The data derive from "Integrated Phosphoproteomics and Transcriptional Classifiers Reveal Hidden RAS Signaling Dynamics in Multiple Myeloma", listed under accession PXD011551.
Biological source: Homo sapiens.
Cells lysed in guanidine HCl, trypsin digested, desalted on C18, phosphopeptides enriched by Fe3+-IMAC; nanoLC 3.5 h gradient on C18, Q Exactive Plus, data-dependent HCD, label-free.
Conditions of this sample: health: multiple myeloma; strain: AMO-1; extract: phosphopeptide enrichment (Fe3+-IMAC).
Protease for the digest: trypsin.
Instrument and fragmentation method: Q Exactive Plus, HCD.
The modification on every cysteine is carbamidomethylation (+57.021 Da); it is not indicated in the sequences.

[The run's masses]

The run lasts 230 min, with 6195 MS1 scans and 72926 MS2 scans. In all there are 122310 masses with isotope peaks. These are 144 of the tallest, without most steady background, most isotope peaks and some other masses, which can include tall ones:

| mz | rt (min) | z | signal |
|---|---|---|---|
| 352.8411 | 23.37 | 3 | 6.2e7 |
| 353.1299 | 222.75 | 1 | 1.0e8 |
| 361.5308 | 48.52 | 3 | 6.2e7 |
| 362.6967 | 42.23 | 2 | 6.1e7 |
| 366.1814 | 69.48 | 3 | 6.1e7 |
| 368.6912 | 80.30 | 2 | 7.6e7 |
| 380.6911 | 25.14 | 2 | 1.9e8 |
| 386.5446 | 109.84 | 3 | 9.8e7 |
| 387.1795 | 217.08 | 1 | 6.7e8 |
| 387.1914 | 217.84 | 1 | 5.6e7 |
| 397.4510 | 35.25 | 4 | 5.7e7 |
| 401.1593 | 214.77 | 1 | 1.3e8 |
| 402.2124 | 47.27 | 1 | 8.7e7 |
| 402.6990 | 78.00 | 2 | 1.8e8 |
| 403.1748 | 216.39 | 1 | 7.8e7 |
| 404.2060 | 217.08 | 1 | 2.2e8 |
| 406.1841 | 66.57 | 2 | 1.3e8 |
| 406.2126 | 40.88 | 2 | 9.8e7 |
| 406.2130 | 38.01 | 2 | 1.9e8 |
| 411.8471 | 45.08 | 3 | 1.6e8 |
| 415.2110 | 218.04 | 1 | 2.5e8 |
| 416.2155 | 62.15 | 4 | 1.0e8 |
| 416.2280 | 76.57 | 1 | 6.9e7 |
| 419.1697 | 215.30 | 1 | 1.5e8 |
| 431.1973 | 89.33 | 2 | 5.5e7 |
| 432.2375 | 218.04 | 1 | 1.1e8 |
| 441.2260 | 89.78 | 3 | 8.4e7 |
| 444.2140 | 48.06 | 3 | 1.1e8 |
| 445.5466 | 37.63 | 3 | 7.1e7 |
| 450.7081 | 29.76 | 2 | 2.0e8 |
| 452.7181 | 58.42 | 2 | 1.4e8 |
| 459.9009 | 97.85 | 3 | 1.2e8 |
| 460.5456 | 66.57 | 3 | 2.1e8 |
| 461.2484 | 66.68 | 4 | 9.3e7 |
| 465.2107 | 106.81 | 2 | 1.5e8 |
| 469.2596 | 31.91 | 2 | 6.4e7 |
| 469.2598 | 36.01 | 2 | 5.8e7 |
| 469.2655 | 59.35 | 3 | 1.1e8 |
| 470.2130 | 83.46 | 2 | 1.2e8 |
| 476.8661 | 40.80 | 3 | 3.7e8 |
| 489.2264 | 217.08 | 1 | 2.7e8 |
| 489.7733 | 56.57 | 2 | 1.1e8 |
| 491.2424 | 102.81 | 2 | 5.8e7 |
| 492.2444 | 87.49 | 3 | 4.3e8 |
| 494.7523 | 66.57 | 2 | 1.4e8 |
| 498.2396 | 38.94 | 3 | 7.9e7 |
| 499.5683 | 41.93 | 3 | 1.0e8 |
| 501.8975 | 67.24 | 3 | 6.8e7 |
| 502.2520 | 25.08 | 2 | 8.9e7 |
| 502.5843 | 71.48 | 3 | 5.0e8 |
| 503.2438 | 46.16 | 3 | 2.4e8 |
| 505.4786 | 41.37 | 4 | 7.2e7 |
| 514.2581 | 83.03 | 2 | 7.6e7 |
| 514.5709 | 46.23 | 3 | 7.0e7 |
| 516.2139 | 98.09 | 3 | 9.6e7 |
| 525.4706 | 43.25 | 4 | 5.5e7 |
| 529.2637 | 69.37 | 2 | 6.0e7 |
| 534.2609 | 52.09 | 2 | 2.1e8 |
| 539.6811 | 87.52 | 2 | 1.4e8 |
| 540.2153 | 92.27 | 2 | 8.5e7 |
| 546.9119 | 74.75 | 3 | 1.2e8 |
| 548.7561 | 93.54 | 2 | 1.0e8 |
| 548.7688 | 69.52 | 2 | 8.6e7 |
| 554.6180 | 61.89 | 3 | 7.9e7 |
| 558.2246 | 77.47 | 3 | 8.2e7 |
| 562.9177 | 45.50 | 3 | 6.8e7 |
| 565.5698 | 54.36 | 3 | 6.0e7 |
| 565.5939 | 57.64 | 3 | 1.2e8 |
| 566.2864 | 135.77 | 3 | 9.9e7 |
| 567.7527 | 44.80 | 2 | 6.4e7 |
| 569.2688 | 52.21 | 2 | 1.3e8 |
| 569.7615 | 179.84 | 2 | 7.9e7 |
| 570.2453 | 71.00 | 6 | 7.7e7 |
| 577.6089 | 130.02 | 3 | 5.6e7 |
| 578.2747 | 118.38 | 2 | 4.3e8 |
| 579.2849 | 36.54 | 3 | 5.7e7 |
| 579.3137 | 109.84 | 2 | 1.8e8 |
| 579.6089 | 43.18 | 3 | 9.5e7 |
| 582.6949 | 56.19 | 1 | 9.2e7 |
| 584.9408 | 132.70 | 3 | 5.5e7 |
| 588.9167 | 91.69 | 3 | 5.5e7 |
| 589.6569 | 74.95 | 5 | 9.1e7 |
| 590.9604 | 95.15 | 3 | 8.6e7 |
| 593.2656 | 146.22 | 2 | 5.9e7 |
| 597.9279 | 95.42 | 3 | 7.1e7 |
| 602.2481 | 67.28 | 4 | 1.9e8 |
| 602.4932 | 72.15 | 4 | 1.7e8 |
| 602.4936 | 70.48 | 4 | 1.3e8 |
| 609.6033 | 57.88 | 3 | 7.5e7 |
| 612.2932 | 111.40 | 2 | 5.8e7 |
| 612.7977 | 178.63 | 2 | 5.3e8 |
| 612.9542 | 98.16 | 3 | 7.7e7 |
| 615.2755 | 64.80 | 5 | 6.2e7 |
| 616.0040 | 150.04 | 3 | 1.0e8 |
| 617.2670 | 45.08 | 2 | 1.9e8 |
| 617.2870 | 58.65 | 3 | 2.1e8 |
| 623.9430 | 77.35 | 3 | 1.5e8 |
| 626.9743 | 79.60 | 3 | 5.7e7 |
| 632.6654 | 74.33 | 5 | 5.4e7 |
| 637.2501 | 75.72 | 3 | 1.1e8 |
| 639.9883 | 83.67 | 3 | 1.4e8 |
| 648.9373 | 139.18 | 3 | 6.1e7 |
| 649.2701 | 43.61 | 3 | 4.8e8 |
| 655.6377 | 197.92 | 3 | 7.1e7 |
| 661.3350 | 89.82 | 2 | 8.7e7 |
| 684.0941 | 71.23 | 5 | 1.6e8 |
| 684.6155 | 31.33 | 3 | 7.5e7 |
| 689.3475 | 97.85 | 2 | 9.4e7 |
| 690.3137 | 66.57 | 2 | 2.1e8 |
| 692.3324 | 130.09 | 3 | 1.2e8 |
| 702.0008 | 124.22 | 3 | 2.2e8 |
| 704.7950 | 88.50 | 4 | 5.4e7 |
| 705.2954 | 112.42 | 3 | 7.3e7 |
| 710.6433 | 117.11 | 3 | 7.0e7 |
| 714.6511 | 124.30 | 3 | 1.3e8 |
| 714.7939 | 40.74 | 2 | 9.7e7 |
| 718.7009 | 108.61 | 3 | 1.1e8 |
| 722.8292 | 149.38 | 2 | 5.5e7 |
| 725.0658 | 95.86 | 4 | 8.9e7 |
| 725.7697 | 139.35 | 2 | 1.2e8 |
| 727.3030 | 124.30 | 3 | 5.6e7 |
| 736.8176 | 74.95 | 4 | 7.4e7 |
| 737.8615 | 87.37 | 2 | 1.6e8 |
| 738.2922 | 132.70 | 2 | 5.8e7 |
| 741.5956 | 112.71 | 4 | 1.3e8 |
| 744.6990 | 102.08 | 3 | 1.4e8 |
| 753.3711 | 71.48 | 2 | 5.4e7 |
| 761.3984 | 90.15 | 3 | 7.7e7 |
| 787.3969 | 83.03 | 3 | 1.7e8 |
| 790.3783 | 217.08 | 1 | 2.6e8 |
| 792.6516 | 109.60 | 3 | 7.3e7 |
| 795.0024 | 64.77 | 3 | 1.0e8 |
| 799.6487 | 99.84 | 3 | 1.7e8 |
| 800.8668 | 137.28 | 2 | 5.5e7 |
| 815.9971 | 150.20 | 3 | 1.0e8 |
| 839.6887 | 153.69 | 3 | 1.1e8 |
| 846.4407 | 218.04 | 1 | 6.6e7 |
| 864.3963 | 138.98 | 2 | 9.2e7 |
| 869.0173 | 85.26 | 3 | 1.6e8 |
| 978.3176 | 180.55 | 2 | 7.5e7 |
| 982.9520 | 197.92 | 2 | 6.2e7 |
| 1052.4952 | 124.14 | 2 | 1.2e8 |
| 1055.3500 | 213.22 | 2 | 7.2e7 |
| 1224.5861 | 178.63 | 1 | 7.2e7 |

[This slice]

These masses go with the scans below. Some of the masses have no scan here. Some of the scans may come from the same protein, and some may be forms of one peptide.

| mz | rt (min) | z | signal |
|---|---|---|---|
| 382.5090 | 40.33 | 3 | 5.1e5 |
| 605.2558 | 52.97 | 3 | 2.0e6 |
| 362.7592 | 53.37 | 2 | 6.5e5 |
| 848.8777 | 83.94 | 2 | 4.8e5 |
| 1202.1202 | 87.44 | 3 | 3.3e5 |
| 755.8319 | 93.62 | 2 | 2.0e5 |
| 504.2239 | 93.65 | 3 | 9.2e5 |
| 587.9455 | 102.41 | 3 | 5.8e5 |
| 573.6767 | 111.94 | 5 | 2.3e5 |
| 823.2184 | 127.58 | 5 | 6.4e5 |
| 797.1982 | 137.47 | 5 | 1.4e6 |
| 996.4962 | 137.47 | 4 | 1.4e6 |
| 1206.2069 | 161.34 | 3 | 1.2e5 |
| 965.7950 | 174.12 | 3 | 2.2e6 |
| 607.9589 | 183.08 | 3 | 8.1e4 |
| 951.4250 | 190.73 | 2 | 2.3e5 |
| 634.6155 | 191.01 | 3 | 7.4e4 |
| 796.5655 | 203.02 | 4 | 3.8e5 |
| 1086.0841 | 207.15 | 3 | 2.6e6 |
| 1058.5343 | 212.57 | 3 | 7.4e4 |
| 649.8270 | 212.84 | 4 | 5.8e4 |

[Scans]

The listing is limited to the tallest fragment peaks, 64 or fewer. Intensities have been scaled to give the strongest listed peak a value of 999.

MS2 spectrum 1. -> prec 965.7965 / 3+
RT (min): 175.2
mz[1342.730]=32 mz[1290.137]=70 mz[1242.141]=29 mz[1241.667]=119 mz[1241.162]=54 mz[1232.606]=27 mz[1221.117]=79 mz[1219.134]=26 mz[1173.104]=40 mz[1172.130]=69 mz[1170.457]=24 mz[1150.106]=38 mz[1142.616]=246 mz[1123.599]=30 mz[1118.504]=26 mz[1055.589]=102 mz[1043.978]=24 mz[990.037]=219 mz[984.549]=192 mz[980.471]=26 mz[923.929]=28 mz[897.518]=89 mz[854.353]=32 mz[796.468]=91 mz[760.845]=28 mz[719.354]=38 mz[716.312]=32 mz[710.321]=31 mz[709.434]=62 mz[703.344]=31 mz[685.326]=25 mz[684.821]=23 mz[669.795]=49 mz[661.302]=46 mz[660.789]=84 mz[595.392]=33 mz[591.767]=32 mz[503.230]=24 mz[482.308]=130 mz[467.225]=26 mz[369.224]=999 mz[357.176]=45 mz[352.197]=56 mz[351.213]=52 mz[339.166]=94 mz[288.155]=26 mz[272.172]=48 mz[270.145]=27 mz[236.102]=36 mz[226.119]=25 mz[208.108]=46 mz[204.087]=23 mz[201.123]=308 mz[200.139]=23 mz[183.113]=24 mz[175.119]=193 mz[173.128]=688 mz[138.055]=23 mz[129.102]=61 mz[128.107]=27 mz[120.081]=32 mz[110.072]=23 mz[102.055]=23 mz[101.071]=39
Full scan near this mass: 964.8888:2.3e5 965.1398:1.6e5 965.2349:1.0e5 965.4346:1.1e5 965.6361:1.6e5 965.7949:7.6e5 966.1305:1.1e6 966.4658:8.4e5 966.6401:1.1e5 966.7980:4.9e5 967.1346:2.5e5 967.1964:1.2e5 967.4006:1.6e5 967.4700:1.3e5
Top candidate: TVSS[Phospho]PPTS[Phospho]PRPGSAATVSASTSNIIPPR
Confidence in the match: strong
Other candidates: TVSS[Phospho]PPT[Phospho]SPRPGSAATVSASTSNIIPPR, very weak
The doubt is over which residue is modified.
Protein: Signal recognition particle subunit SRP72 (SRP72, O76094)
Explained peaks, taking the likeliest candidate:
175.119,y_1
272.172,y_2
369.224,y_3
482.308,y_4
595.392,y_5
709.434,y_6
796.468,y_7
897.518,y_8
984.549,y_9
1055.589,y_10
1142.616,y_11
1342.730,y_13
990.037,y_20++
1221.117,y_24++
201.123,b_2
288.155,b_3
1170.457,b_10
351.213,y_3-H2O
352.197,y_3-NH3
1123.599,y_23-H3PO4++
1172.130,y_24-H3PO4++
183.113,b_2-H2O
270.145,b_3-H2O
357.176,b_4-H3PO4
173.128,a_2
716.312,int. PPTS[Phospho]PR

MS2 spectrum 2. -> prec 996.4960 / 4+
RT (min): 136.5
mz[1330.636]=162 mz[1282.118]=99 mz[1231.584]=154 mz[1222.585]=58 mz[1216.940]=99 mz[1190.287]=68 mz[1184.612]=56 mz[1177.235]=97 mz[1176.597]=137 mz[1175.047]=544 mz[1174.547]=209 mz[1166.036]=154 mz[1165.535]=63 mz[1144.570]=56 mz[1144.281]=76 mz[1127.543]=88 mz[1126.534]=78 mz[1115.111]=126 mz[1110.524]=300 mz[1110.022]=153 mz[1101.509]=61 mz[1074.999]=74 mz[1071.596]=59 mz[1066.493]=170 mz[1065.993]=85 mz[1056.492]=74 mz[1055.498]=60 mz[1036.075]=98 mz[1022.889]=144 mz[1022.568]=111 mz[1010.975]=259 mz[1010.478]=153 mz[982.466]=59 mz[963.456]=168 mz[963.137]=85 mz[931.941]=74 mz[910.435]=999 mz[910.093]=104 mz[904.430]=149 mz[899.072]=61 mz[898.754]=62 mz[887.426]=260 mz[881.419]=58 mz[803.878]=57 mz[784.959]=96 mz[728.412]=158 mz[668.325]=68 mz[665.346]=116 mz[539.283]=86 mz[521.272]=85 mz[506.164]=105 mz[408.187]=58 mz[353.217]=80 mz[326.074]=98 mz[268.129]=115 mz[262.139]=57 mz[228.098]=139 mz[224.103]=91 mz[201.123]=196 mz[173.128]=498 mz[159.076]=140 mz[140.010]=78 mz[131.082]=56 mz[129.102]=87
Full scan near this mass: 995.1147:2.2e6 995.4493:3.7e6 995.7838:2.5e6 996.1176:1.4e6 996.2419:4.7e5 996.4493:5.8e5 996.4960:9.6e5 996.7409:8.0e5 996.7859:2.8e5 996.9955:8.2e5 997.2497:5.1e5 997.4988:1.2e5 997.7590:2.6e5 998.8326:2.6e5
Top candidate: TVSS[Phospho]PPTS[Phospho]PRPGSAATVSASTSNIIPPRHQKPAGAPATK isolated at M+1
Confidence in the match: very weak
Other candidates: TVSSPPTS[Phospho]PRPGS[Phospho]AATVSASTSNIIPPRHQKPAGAPATK isolated at M+1, very weak; TVSS[Phospho]PPTSPRPGS[Phospho]AATVSASTSNIIPPRHQKPAGAPATK isolated at M+1, very weak; TVS[Phospho]S[Phospho]PPTSPRPGSAATVSASTSNIIPPRHQKPAGAPATK isolated at M+1, very weak
The doubt is over which residue is modified.
Protein: Signal recognition particle subunit SRP72 (SRP72, O76094), if the peptide is right
Explained peaks, taking the likeliest candidate:
728.412,y_14++
784.959,y_15++
1036.075,y_20++
1071.596,y_21++
1115.111,y_22++
1022.568,y_31+++
1176.597,y_35+++
201.123,b_2
129.102,y_1-H2O
173.128,a_2

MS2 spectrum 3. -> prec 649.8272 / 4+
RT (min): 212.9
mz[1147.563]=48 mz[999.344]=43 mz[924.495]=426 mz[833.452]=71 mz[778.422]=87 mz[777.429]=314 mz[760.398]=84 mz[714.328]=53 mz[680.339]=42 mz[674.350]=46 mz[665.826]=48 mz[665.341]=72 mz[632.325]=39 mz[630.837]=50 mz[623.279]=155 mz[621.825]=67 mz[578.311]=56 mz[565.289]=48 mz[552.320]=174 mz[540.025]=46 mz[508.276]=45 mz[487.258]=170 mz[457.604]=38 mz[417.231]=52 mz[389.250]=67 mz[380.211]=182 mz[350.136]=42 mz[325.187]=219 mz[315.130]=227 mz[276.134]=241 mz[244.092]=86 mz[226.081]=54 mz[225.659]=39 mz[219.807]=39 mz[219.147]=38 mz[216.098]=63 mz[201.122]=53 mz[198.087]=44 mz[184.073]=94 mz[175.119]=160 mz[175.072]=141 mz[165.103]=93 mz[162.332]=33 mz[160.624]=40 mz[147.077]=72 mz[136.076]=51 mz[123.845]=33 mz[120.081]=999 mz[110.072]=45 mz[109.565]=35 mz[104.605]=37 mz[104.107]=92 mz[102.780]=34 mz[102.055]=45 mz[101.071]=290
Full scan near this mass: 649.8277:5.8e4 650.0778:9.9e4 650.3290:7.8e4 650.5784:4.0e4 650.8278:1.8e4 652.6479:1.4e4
Top candidate: SSS[Phospho]APLIHGLSDLSQVFQPYTLR
Confidence in the match: weak
Other candidates: SSSAPLIHGLS[Phospho]DLSQVFQPYTLR, very weak
The doubt is over which residue is modified.
Protein: PABIR family member 2 (PABIR2, Q7Z309)
Explained peaks, taking the likeliest candidate:
175.119,y_1
389.250,y_3
552.320,y_4
325.187,y_5++
777.429,y_6
924.495,y_7
175.072,b_2
623.279,b_12++
760.398,y_6-NH3
380.211,y_6-H2O++
244.092,b_3-H3PO4
315.130,b_4-H3PO4
630.837,b_13-H3PO4++
674.350,b_14-H3PO4++
714.328,b_14-H2O++
147.077,a_2
198.087,int. SQ-H2O
201.122,int. LS
216.098,int. SQ
276.134,int. FQ
101.071,imm Q
110.072,imm H
120.081,imm F
136.076,imm Y

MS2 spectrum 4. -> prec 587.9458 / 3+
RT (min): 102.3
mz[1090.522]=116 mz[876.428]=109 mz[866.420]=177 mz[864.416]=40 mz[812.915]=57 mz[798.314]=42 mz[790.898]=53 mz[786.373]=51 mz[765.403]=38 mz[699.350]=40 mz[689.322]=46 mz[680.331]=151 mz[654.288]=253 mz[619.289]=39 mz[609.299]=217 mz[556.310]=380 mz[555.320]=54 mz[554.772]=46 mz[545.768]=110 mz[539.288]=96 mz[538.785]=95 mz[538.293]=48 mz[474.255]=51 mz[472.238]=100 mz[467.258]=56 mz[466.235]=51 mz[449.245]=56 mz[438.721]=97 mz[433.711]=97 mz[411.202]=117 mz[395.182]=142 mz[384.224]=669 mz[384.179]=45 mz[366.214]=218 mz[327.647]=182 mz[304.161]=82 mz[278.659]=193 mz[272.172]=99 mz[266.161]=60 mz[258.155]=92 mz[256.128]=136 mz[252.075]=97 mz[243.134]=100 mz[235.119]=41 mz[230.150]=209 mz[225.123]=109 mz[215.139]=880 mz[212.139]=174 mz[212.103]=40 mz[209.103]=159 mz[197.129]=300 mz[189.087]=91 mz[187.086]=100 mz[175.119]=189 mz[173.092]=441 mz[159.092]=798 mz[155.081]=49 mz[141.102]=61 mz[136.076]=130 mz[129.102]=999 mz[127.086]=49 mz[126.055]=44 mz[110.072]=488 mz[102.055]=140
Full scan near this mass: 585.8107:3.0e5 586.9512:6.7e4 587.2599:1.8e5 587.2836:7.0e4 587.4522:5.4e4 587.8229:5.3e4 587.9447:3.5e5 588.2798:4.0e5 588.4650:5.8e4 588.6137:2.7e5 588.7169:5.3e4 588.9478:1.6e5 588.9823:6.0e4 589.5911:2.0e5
Top candidate: ELWAHKEVDPGT[Phospho]KTA
Confidence in the match: weak
Other candidates: ELWAHKEVDPGTKT[Phospho]A, weak
The doubt is over which residue is modified.
Protein: LIM domain-containing protein 2 (LIMD2, Q9BT23)
Explained peaks, taking the likeliest candidate:
654.288,y_6
327.647,y_6++
243.134,b_2
765.403,b_6
554.772,b_9++
786.373,b_13++
173.092,y_2-H2O
556.310,y_6-H3PO4
278.659,y_6-H3PO4++
225.123,b_2-H2O
411.202,b_3-H2O
619.289,b_5-H2O
876.428,b_7-H2O
438.721,b_7-H2O++
1090.522,b_9-H2O
545.768,b_9-H2O++
102.055,a_1
215.139,a_2
127.086,int. PG-CO
155.081,int. PG
209.103,int. AH
212.139,int. KT-H2O
230.150,int. KT
266.161,int. HK
395.182,int. WAH
472.238,int. KEVD
110.072,imm H
159.092,imm W

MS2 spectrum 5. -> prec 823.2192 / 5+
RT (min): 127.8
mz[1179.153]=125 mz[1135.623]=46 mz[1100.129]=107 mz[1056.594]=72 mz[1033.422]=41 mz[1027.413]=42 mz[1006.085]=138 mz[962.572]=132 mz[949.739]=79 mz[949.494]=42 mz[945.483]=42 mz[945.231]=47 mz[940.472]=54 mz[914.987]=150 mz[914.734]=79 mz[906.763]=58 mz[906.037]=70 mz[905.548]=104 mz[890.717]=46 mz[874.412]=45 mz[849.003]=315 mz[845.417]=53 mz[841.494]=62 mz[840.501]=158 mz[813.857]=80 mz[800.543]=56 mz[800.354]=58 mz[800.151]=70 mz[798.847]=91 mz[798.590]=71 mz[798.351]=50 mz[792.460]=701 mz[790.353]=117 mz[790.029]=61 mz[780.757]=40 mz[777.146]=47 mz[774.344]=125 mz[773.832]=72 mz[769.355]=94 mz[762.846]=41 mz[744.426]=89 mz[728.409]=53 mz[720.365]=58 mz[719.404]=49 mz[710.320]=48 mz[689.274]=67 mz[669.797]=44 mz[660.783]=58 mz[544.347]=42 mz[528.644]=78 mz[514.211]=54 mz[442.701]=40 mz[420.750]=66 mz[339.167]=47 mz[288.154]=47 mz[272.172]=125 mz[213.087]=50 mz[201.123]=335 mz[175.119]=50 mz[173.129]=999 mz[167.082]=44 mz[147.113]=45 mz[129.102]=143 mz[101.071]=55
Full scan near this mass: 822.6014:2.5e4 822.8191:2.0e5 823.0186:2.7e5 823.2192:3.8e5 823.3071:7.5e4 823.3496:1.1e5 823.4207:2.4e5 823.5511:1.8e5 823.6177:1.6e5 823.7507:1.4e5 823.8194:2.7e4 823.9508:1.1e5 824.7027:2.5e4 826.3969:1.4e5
Top candidate: TVSS[Phospho]PPTS[Phospho]PRPGSAATVSASTSNIIPPRHQKPAGAPATKK isolated at M+2
Confidence in the match: very weak
Other candidates: TVSSPPTS[Phospho]PRPGS[Phospho]AATVSASTSNIIPPRHQKPAGAPATKK isolated at M+2, very weak; TVSS[Phospho]PPTSPRPGS[Phospho]AATVSASTSNIIPPRHQKPAGAPATKK isolated at M+2, very weak; TVSSPPT[Phospho]S[Phospho]PRPGSAATVSASTSNIIPPRHQKPAGAPATKK isolated at M+2, very weak
The doubt is over which residue is modified.
Protein: Signal recognition particle subunit SRP72 (SRP72, O76094), if the peptide is right
Explained peaks, taking the likeliest candidate:
147.113,y_1
544.347,y_5
840.501,y_9
420.750,y_9++
792.460,y_15++
528.644,y_15+++
849.003,y_16++
905.548,y_17++
962.572,y_18++
1006.085,y_19++
1056.594,y_20++
1100.129,y_21++
1135.623,y_22++
1179.153,y_23++
201.123,b_2
288.154,b_3
129.102,y_1-H2O
173.129,a_2
744.426,int. PPRHQK
101.071,imm Q

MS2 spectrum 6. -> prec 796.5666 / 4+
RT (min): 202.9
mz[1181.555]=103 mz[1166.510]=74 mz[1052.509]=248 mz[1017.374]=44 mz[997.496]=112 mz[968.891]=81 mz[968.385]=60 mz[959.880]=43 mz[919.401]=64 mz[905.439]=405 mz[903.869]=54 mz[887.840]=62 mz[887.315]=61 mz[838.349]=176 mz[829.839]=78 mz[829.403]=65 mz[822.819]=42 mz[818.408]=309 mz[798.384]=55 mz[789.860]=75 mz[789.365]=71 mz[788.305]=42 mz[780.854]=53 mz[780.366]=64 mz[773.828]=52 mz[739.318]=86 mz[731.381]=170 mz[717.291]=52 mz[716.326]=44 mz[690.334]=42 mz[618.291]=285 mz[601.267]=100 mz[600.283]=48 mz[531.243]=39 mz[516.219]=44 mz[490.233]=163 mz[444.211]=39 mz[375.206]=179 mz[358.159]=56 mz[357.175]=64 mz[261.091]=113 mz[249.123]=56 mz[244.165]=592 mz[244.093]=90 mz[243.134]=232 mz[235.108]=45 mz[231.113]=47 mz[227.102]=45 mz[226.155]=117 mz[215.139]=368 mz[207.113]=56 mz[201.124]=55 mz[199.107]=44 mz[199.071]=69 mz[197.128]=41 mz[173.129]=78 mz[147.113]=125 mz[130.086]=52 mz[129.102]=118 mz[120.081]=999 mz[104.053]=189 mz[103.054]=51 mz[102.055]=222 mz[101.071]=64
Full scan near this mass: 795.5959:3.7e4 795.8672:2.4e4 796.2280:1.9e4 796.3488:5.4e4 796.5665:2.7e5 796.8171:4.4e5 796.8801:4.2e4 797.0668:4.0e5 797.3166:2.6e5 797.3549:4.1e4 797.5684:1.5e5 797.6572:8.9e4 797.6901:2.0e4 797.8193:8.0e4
Top candidate: LEDSEVRS[Phospho]VAS[Phospho]NQS[Phospho]EMEFSSLQDMPK
Confidence in the match: moderate
Other candidates: LEDS[Phospho]EVRSVAS[Phospho]NQS[Phospho]EMEFSSLQDMPK, very weak
The doubt is over which residue is modified.
Protein: Cell cycle and apoptosis regulator protein 2 (CCAR2, Q8N163)
Explained peaks, taking the likeliest candidate:
147.113,y_1
244.165,y_2
375.206,y_3
490.233,y_4
618.291,y_5
731.381,y_6
818.408,y_7
905.439,y_8
1052.509,y_9
1181.555,y_10
243.134,b_2
358.159,b_3
829.403,b_7
1166.510,b_10
788.305,b_13++
129.102,y_1-H2O
130.086,y_1-NH3
226.155,y_2-H2O
600.283,y_5-H2O
601.267,y_5-NH3
997.496,b_9-H3PO4
739.318,b_13-H3PO4++
822.819,b_14-H3PO4++
1017.374,b_17-H3PO4++
215.139,a_2
173.129,int. SL-CO
201.124,int. SL
207.113,int. FS-CO
235.108,int. FS
244.093,int. QD
261.091,int. EM
357.175,int. LQD
444.211,int. SLQD
101.071,imm Q
102.055,imm E
104.053,imm M
120.081,imm F

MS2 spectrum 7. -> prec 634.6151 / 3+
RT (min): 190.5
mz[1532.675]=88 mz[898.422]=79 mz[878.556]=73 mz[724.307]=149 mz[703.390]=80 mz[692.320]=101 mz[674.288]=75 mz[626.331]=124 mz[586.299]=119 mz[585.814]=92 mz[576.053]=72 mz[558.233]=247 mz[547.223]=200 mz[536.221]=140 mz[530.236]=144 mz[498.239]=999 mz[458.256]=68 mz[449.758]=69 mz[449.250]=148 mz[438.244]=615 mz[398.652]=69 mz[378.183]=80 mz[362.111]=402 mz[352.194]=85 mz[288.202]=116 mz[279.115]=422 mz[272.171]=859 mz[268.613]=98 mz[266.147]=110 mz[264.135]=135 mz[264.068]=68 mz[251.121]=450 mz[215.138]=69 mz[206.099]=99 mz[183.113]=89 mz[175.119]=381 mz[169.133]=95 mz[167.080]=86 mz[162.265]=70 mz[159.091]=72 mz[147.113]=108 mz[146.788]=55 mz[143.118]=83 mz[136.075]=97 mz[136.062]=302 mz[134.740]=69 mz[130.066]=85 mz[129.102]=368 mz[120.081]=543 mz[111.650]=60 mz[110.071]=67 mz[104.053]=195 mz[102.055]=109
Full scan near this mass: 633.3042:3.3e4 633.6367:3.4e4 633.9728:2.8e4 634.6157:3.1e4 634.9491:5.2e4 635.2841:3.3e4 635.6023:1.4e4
Top candidate: MFVSSSGLPPS[Phospho]PVPS[Phospho]PR
Confidence in the match: strong
Protein: PABIR family member 2 (PABIR2, Q7Z309)
Explained peaks:
175.119,y_1
272.171,y_2
536.221,y_4
268.613,y_4++
547.223,y_9++
279.115,b_2
378.183,b_3
438.244,y_4-H3PO4
898.422,y_8-H3PO4
498.239,y_9-H3PO4++
1532.675,b_15-H3PO4
251.121,a_2
362.111,int. PPS[Phospho]
558.233,int. PPS[Phospho]PV
104.053,imm M
120.081,imm F

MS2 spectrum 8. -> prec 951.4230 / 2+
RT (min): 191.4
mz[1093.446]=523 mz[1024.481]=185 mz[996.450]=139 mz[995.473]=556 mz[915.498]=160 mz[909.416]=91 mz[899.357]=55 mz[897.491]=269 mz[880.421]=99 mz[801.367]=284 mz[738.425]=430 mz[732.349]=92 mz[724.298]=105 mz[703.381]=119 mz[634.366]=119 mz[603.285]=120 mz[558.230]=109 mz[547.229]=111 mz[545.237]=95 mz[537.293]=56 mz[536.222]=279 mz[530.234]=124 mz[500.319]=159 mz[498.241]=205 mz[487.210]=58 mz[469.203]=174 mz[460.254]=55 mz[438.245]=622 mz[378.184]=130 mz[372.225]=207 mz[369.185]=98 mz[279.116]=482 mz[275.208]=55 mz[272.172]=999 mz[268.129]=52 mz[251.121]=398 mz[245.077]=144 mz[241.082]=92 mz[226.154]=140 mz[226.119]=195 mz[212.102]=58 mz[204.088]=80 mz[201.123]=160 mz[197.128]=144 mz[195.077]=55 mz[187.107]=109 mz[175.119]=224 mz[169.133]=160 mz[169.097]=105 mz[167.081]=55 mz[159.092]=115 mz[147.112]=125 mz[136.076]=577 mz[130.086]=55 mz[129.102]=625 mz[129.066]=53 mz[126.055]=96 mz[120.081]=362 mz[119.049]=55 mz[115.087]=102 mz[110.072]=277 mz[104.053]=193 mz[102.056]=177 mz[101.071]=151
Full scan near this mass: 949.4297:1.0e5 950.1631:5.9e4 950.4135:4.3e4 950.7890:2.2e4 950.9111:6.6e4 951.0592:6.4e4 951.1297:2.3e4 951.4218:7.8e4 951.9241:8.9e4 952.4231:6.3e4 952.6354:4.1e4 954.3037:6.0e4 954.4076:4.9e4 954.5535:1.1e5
The same neutral mass as scan 7, in a different charge state. Recurring here: that scan's b_2, b_3, y_1, y_2, y_4 and y_9++.
Top candidate: MFVSSSGLPPS[Phospho]PVPS[Phospho]PR
Confidence in the match: strong
Protein: PABIR family member 2 (PABIR2, Q7Z309)
Explained peaks:
175.119,y_1
272.172,y_2
536.222,y_4
732.349,y_6
1093.446,y_9
547.229,y_9++
279.116,b_2
378.184,b_3
438.245,y_4-H3PO4
634.366,y_6-H3PO4
801.367,y_7-H3PO4
995.473,y_9-H3PO4
498.241,y_9-H3PO4++
251.121,a_2
169.097,int. VS-H2O
169.133,int. PV-CO
187.107,int. VS
197.128,int. PV
558.230,int. PPS[Phospho]PV
104.053,imm M
120.081,imm F

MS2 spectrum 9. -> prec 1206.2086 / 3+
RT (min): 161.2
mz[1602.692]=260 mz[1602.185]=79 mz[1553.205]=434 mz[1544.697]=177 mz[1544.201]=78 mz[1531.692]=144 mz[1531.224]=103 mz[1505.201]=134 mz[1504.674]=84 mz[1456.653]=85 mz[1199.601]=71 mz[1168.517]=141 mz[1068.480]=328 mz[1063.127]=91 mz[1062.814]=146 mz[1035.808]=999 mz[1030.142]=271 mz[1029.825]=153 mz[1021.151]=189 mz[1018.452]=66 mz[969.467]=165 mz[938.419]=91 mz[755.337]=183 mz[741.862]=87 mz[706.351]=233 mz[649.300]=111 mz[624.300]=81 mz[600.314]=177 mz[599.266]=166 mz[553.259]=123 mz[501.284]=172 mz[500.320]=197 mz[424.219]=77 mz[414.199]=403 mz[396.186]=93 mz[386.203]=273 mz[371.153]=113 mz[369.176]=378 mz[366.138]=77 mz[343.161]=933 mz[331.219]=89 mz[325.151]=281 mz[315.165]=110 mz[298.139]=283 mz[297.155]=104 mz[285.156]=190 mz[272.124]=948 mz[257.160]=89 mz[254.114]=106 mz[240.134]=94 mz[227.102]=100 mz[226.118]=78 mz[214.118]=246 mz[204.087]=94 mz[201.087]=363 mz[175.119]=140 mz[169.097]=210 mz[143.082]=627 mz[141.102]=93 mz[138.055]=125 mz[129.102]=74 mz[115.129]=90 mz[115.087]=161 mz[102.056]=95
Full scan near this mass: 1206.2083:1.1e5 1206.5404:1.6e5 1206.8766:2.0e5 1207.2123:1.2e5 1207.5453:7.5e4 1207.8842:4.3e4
Top candidate: AAEAAPPTQEAQGETEPTEQAPDALEQAADTS[Phospho]RR
Confidence in the match: weak
Other candidates: AAEAAPPTQEAQGETEPTEQAPDALEQAADT[Phospho]SRR, weak
The doubt is over which residue is modified.
Protein: Cell cycle and apoptosis regulator protein 2 (CCAR2, Q8N163)
Explained peaks, taking the likeliest candidate:
175.119,y_1
331.219,y_2
599.266,y_4
649.300,y_11++
755.337,y_13++
1018.452,y_18++
143.082,b_2
272.124,b_3
343.161,b_4
414.199,b_5
501.284,y_4-H3PO4
600.314,y_11-H3PO4++
706.351,y_13-H3PO4++
741.862,y_14-H3PO4++
969.467,y_18-H3PO4++
254.114,b_3-H2O
325.151,b_4-H2O
396.186,b_5-H2O
115.087,a_2
315.165,a_4
386.203,a_5
141.102,int. AP-CO
169.097,int. AP
201.087,int. AE
227.102,int. EP
240.134,int. AAP
297.155,int. QAP
369.176,int. EAAP
424.219,int. PPTQ
553.259,int. PPTQE
624.300,int. PPTQEA
102.056,imm E

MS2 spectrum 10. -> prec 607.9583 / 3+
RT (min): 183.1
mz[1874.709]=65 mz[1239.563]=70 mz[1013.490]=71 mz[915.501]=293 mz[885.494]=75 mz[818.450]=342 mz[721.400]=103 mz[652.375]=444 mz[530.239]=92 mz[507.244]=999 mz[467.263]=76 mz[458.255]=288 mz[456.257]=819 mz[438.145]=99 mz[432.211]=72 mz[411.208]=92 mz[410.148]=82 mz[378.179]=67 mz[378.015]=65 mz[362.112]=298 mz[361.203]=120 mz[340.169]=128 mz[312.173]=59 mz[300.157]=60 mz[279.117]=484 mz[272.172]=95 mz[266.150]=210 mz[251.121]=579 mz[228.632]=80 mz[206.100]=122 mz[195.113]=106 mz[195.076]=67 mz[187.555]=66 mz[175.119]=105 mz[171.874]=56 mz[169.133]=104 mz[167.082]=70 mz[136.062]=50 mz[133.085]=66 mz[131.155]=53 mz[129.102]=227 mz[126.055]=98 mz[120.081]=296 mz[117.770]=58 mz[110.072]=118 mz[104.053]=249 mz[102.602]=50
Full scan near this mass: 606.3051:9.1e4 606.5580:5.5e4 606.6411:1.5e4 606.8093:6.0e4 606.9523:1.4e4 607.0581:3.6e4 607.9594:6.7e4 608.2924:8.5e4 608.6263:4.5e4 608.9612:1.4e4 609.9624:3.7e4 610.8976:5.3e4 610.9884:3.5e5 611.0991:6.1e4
Against scan 7, the neutral mass is about 79.97 Da lighter. The peaks in common include scan 7's b_2, y_1 and y_2. Shifted by that mass, divided by the ion's charge: scan 7's y_4 to 456.257, y_4++ to 228.632, y_9++ to 507.244.
Top candidate: MFVSSSGLPPS[Phospho]PVPSPR
Confidence in the match: very strong
Protein: PABIR family member 2 (PABIR2, Q7Z309)
Explained peaks:
175.119,y_1
272.172,y_2
456.257,y_4
228.632,y_4++
652.375,y_6
1013.490,y_9
507.244,y_9++
279.117,b_2
721.400,y_7-H3PO4
361.203,y_7-H3PO4++
818.450,y_8-H3PO4
915.501,y_9-H3PO4
458.255,y_9-H3PO4++
251.121,a_2
195.113,int. PP
362.112,int. PPS[Phospho]
104.053,imm M
120.081,imm F

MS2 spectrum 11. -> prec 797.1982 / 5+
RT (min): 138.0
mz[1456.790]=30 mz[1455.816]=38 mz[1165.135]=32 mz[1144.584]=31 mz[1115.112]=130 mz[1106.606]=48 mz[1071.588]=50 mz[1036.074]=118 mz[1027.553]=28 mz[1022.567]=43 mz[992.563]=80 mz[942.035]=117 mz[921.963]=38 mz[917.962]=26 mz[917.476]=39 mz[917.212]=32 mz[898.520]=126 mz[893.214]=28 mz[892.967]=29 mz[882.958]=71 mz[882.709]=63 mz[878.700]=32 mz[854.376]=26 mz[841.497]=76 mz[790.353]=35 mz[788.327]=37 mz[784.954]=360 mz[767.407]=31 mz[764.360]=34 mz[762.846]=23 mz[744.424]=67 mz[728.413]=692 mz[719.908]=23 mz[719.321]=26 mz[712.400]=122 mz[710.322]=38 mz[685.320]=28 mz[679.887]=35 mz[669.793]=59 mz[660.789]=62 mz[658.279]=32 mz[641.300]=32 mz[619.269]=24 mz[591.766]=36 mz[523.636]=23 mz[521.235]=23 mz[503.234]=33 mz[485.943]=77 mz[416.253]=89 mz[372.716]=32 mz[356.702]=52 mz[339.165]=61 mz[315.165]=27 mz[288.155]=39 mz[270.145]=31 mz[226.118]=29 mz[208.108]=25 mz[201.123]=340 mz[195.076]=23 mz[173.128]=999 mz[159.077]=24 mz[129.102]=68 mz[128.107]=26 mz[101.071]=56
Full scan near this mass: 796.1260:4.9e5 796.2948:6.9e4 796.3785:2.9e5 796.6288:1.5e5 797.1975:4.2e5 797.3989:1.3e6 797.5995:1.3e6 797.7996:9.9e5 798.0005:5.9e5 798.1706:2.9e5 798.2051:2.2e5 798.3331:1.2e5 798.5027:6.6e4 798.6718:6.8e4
Top candidate: TVSS[Phospho]PPTS[Phospho]PRPGSAATVSASTSNIIPPRHQKPAGAPATK
Confidence in the match: weak
Other candidates: TVSS[Phospho]PPTSPRPGS[Phospho]AATVSASTSNIIPPRHQKPAGAPATK, very weak; TVSSPPTS[Phospho]PRPGS[Phospho]AATVSASTSNIIPPRHQKPAGAPATK, very weak; TVSS[Phospho]PPTSPRPGSAAT[Phospho]VSASTSNIIPPRHQKPAGAPATK, very weak
The doubt is over which residue is modified.
Protein: Signal recognition particle subunit SRP72 (SRP72, O76094), if the peptide is right
Explained peaks, taking the likeliest candidate:
416.253,y_4
712.400,y_8
356.702,y_8++
679.887,y_13++
1455.816,y_14
728.413,y_14++
485.943,y_14+++
784.954,y_15++
523.636,y_15+++
841.497,y_16++
898.520,y_17++
942.035,y_18++
992.563,y_19++
1036.074,y_20++
1071.588,y_21++
1115.112,y_22++
1022.567,y_31+++
201.123,b_2
288.155,b_3
129.102,y_1-H2O
719.908,y_14-NH3++
1027.553,y_20-NH3++
1106.606,y_22-NH3++
270.145,b_3-H2O
173.128,a_2
159.077,int. SA
226.118,int. PAG
315.165,int. SNI
744.424,int. PPRHQK
101.071,imm Q

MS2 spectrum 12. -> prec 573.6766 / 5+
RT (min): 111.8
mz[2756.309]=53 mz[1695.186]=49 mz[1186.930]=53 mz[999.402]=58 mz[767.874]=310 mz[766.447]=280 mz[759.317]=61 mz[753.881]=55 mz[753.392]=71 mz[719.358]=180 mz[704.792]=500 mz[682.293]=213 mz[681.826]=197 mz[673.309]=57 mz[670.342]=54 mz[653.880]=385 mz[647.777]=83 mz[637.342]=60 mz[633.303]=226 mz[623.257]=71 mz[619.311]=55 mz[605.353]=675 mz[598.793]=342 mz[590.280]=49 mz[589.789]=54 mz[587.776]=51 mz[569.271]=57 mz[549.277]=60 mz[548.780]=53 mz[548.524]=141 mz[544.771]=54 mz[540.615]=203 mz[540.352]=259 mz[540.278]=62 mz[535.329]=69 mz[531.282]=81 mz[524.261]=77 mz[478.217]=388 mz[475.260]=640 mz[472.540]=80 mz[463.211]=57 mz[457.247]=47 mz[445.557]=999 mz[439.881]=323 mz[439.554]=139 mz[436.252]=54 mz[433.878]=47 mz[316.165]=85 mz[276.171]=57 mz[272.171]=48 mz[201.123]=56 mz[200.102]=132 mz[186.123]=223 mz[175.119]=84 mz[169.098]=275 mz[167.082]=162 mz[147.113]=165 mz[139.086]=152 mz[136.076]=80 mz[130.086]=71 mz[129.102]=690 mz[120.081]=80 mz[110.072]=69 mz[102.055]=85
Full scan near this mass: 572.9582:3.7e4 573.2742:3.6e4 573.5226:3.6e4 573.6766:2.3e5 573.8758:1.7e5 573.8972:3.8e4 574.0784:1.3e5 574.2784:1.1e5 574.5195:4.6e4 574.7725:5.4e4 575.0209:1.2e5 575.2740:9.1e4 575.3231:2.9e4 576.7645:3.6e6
Top candidate: no peptide assigned

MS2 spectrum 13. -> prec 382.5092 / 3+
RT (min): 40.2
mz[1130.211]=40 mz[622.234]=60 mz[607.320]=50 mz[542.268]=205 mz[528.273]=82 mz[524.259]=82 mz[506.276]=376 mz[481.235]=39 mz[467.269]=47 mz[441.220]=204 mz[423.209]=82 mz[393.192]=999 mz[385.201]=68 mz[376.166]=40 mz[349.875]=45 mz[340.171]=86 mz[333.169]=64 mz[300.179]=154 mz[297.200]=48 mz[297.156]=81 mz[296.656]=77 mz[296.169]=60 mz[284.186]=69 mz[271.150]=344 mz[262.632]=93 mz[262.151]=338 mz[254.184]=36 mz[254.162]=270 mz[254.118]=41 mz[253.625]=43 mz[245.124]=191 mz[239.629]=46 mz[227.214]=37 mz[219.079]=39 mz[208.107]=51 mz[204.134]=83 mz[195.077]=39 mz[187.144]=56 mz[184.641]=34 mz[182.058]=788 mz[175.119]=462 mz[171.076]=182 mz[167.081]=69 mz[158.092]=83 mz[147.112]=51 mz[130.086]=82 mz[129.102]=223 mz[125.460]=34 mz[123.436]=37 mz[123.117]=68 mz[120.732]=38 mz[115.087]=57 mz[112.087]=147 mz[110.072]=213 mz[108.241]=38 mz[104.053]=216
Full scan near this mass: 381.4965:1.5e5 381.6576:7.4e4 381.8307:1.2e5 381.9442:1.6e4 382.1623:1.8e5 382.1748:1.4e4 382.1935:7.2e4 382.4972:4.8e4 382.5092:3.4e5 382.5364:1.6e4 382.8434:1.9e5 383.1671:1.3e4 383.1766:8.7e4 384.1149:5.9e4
Top candidate: RNS[Phospho]TTIMSR
Confidence in the match: strong
Protein: PABIR family member 2 (PABIR2, Q7Z309)
Explained peaks:
175.119,y_1
262.151,y_2
393.192,y_3
506.276,y_4
607.320,y_5
271.150,b_2
158.092,y_1-NH3
245.124,y_2-NH3
376.166,y_3-NH3
340.171,b_3-H3PO4
441.220,b_4-H3PO4
542.268,b_5-H3PO4
622.234,b_5-H2O
219.079,int. MS
104.053,imm M
112.087,imm R-NH3

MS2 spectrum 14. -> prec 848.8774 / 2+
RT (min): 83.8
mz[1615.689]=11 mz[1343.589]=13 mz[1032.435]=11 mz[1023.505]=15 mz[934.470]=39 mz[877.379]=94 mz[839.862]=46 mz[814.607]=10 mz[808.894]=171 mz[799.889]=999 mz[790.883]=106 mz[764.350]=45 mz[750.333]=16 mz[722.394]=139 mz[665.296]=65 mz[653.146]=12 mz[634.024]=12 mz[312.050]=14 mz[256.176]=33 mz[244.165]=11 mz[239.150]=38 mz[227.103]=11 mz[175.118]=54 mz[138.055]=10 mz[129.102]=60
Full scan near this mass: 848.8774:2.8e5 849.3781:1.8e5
Top candidate: VRGPVSGS[Phospho]PDSMNASR
Confidence in the match: moderate
Other candidates: VRGPVS[Phospho]GSPDSMNASR, very weak
The doubt is over which residue is modified.
Protein: Inhibitor of nuclear factor kappa-B kinase subunit beta (IKBKB, O14920)
Explained peaks, taking the likeliest candidate:
175.118,y_1
665.296,y_6
877.379,y_8
256.176,b_2
1032.435,b_10
1343.589,y_14-H3PO4
239.150,b_2-NH3
722.394,b_8-H3PO4
934.470,b_10-H3PO4
799.889,precursor-H3PO4++
839.862,precursor-H2O++

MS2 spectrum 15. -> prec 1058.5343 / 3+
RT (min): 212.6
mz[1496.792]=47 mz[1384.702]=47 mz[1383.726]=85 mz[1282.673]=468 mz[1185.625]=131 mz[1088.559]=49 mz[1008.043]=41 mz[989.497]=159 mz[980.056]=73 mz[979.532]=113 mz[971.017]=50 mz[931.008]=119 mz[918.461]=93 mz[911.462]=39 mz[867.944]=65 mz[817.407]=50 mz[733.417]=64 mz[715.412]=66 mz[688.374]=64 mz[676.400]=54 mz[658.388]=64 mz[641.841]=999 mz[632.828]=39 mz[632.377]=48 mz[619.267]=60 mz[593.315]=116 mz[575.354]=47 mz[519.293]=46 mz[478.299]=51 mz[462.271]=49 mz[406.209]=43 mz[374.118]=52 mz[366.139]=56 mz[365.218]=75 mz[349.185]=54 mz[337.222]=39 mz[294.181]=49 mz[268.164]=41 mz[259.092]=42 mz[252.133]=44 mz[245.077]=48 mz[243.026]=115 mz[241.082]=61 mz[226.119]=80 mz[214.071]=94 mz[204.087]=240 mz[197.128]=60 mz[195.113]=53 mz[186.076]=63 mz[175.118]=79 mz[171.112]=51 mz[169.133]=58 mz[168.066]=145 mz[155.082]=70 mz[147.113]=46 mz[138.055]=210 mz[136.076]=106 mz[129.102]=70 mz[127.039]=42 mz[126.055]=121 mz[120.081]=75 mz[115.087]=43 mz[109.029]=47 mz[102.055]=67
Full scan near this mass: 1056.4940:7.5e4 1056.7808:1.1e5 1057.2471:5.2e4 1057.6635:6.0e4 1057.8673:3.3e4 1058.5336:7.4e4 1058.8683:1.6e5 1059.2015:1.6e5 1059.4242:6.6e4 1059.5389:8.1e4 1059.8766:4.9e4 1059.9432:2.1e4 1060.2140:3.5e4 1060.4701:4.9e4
Top candidate: NFS[Phospho]GTASTSLLGPPPGLLTPPVATELSQNAR
Confidence in the match: very weak
Other candidates: NFSGTAS[Phospho]TSLLGPPPGLLTPPVATELSQNAR, very weak; NFSGT[Phospho]ASTSLLGPPPGLLTPPVATELSQNAR, very weak; NFSGTASTS[Phospho]LLGPPPGLLTPPVATELSQNAR, very weak
The doubt is over which residue is modified.
Protein: Cell cycle and apoptosis regulator protein 2 (CCAR2, Q8N163), if the peptide is right
Explained peaks, taking the likeliest candidate:
175.118,y_1
688.374,y_6
817.407,y_7
918.461,y_8
989.497,y_9
1088.559,y_10
1185.625,y_11
593.315,y_11++
1282.673,y_12
641.841,y_12++
1383.726,y_13
1496.792,y_14
931.008,y_18++
979.532,y_19++
1008.043,y_20++
632.828,y_12-H2O++
971.017,y_19-NH3++
155.082,int. GP
169.133,int. PV-CO
171.112,int. LG
195.113,int. PP
197.128,int. PV
252.133,int. GPP
268.164,int. LGP
294.181,int. PPV
349.185,int. GPPP
365.218,int. LGPP
462.271,int. PPPGL
478.299,int. PPGLL
575.354,int. PPPGLL
102.055,imm E
120.081,imm F

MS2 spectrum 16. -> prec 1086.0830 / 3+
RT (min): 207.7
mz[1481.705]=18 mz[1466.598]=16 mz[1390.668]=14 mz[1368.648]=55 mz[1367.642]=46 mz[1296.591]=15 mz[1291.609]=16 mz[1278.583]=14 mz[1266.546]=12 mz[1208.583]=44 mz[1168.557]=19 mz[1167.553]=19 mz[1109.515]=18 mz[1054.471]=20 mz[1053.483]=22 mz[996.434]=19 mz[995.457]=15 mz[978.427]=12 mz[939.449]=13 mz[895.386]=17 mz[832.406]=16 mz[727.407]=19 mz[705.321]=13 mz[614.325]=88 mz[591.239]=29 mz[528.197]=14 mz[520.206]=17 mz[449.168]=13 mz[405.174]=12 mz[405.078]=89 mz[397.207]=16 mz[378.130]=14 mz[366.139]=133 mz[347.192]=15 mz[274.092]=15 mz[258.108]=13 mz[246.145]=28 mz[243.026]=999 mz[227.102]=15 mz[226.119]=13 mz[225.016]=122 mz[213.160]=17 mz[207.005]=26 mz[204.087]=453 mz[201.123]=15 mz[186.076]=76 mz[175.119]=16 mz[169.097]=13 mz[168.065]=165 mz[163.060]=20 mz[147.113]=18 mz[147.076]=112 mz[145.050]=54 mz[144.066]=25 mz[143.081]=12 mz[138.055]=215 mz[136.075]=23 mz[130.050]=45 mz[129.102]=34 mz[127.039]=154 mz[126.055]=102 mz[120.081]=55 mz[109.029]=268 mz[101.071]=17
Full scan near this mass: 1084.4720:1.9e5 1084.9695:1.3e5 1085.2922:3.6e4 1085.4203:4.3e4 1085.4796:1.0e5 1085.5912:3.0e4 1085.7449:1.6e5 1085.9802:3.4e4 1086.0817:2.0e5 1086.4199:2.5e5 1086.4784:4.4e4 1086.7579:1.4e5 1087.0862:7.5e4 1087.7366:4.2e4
Top candidate: none found

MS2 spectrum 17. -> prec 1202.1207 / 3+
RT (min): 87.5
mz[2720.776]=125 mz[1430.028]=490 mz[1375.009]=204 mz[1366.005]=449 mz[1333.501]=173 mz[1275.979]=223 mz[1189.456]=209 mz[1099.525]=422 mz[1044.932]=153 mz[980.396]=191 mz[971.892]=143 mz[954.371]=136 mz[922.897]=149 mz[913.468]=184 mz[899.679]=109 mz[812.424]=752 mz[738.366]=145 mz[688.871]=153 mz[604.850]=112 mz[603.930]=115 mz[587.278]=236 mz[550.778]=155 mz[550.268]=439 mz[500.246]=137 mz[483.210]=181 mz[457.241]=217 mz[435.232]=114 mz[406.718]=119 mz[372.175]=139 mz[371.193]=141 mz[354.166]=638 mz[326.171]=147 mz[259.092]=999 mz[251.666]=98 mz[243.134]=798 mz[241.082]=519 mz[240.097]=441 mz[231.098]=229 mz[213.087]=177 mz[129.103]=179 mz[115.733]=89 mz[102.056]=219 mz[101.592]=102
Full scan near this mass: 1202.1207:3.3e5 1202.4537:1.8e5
Top candidate: EELEQQT[Phospho]DGDCEEDEEEENDGETPKSSHEK isolated at M+2
Confidence in the match: strong
Protein: Translocation protein SEC62 (SEC62, Q99442)
Explained peaks:
500.246,y_4
587.278,y_5
812.424,y_7
406.718,y_7++
913.468,y_8
457.241,y_8++
1099.525,y_10
550.268,y_10++
922.897,y_16++
980.396,y_17++
1044.932,y_18++
1189.456,y_20++
259.092,b_2
372.175,b_3
129.103,y_1-H2O
971.892,y_17-NH3++
241.082,b_2-H2O
354.166,b_3-H2O
483.210,b_4-H2O
102.056,a_1
231.098,a_2
243.134,int. EL
371.193,int. LEQ

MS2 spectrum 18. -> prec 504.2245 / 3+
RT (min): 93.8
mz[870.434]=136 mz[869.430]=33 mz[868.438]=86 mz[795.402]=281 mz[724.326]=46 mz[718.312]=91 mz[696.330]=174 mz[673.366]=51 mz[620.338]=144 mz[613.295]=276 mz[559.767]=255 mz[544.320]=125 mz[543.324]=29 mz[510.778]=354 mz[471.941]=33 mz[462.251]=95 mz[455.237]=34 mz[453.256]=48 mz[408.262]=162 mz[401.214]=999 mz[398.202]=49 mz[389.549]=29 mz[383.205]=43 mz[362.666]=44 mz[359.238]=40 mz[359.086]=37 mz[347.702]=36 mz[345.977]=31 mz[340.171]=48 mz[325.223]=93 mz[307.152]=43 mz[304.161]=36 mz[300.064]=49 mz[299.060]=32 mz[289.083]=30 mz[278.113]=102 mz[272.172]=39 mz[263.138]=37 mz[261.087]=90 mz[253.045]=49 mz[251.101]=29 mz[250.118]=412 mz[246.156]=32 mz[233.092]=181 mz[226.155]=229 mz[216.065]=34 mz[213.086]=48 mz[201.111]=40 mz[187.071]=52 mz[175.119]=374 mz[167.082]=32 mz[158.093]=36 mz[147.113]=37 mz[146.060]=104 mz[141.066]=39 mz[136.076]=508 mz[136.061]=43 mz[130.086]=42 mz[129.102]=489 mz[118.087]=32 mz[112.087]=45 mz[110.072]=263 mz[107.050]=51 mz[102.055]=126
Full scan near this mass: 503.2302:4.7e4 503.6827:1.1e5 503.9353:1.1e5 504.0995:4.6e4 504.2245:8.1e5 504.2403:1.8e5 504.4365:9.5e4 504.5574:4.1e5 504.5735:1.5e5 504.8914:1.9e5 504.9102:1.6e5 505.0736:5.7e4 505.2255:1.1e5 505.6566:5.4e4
Top candidate: NYDPKVT[Phospho]PDPER
Confidence in the match: very strong
Protein: Signal recognition particle subunit SRP72 (SRP72, O76094)
Explained peaks:
175.119,y_1
304.161,y_2
401.214,y_3
201.111,y_3++
613.295,y_5
307.152,y_5++
559.767,y_9++
278.113,b_2
158.093,y_1-NH3
383.205,y_3-H2O
696.330,y_6-H3PO4
795.402,y_7-H3PO4
398.202,y_7-H3PO4++
462.251,y_8-H3PO4++
510.778,y_9-H3PO4++
261.087,b_2-NH3
250.118,a_2
213.086,int. DP
226.155,int. PK
325.223,int. PKV
718.312,int. PKVT[Phospho]PD
102.055,imm E
112.087,imm R-NH3
136.076,imm Y

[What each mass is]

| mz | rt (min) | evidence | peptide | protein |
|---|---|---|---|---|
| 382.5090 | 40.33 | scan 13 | RNS[Phospho]TTIMSR | PABIR2 |
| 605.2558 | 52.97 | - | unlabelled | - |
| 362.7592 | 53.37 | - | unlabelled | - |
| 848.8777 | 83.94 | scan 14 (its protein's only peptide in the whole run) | VRGPVSGS[Phospho]PDSMNASR (site uncertain) | IKBKB (rests on one peptide) |
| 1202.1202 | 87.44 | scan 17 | EELEQQT[Phospho]DGDCEEDEEEENDGETPKSSHEK isolated at M+2 | SEC62 |
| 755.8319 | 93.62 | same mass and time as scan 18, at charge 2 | NYDPKVT[Phospho]PDPER | SRP72 |
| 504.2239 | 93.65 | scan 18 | NYDPKVT[Phospho]PDPER | SRP72 |
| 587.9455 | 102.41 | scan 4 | ELWAHKEVDPGT[Phospho]KTA (site uncertain) | LIMD2 |
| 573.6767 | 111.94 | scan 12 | unlabelled | - |
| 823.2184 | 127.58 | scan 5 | TVSS[Phospho]PPTS[Phospho]PRPGSAATVSASTSNIIPPRHQKPAGAPATKK isolated at M+2 (only a guess) | SRP72, if the peptide is right |
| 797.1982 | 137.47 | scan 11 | TVSS[Phospho]PPTS[Phospho]PRPGSAATVSASTSNIIPPRHQKPAGAPATK (only a guess) | SRP72, if the peptide is right |
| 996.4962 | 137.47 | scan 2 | TVSS[Phospho]PPTS[Phospho]PRPGSAATVSASTSNIIPPRHQKPAGAPATK isolated at M+1 (only a guess) | SRP72, if the peptide is right |
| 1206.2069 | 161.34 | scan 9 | AAEAAPPTQEAQGETEPTEQAPDALEQAADTS[Phospho]RR (site uncertain) | CCAR2 |
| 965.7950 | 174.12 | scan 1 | TVSS[Phospho]PPTS[Phospho]PRPGSAATVSASTSNIIPPR (site uncertain) | SRP72 |
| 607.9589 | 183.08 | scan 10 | MFVSSSGLPPS[Phospho]PVPSPR | PABIR2 |
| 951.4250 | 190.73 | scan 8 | MFVSSSGLPPS[Phospho]PVPS[Phospho]PR | PABIR2 |
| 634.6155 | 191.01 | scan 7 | MFVSSSGLPPS[Phospho]PVPS[Phospho]PR | PABIR2 |
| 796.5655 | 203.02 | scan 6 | LEDSEVRS[Phospho]VAS[Phospho]NQS[Phospho]EMEFSSLQDMPK (site uncertain) | CCAR2 |
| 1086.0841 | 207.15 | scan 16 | unlabelled | - |
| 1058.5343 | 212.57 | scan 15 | NFS[Phospho]GTASTSLLGPPPGLLTPPVATELSQNAR (only a guess) | CCAR2, if the peptide is right |
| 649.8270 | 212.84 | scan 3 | SSS[Phospho]APLIHGLSDLSQVFQPYTLR (site uncertain) | PABIR2 |

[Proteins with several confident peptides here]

- Scans 1 and 18: 2 peptides of Signal recognition particle subunit SRP72 (SRP72, O76094). These scans cover residues 565-576 and 618-645 of its 671 residues. Scans 2, 5 and 11 may belong here too.
- Scans 3, 7, 8, 10 and 13: 3 peptides of PABIR family member 2 (PABIR2, Q7Z309). These scans cover residues 23-45, 48-56 and 127-143 of its 247 residues.
- Scans 6 and 9: 2 peptides of Cell cycle and apoptosis regulator protein 2 (CCAR2, Q8N163). These scans cover residues 447-480 and 668-693 of its 923 residues. Scan 15 may belong here too.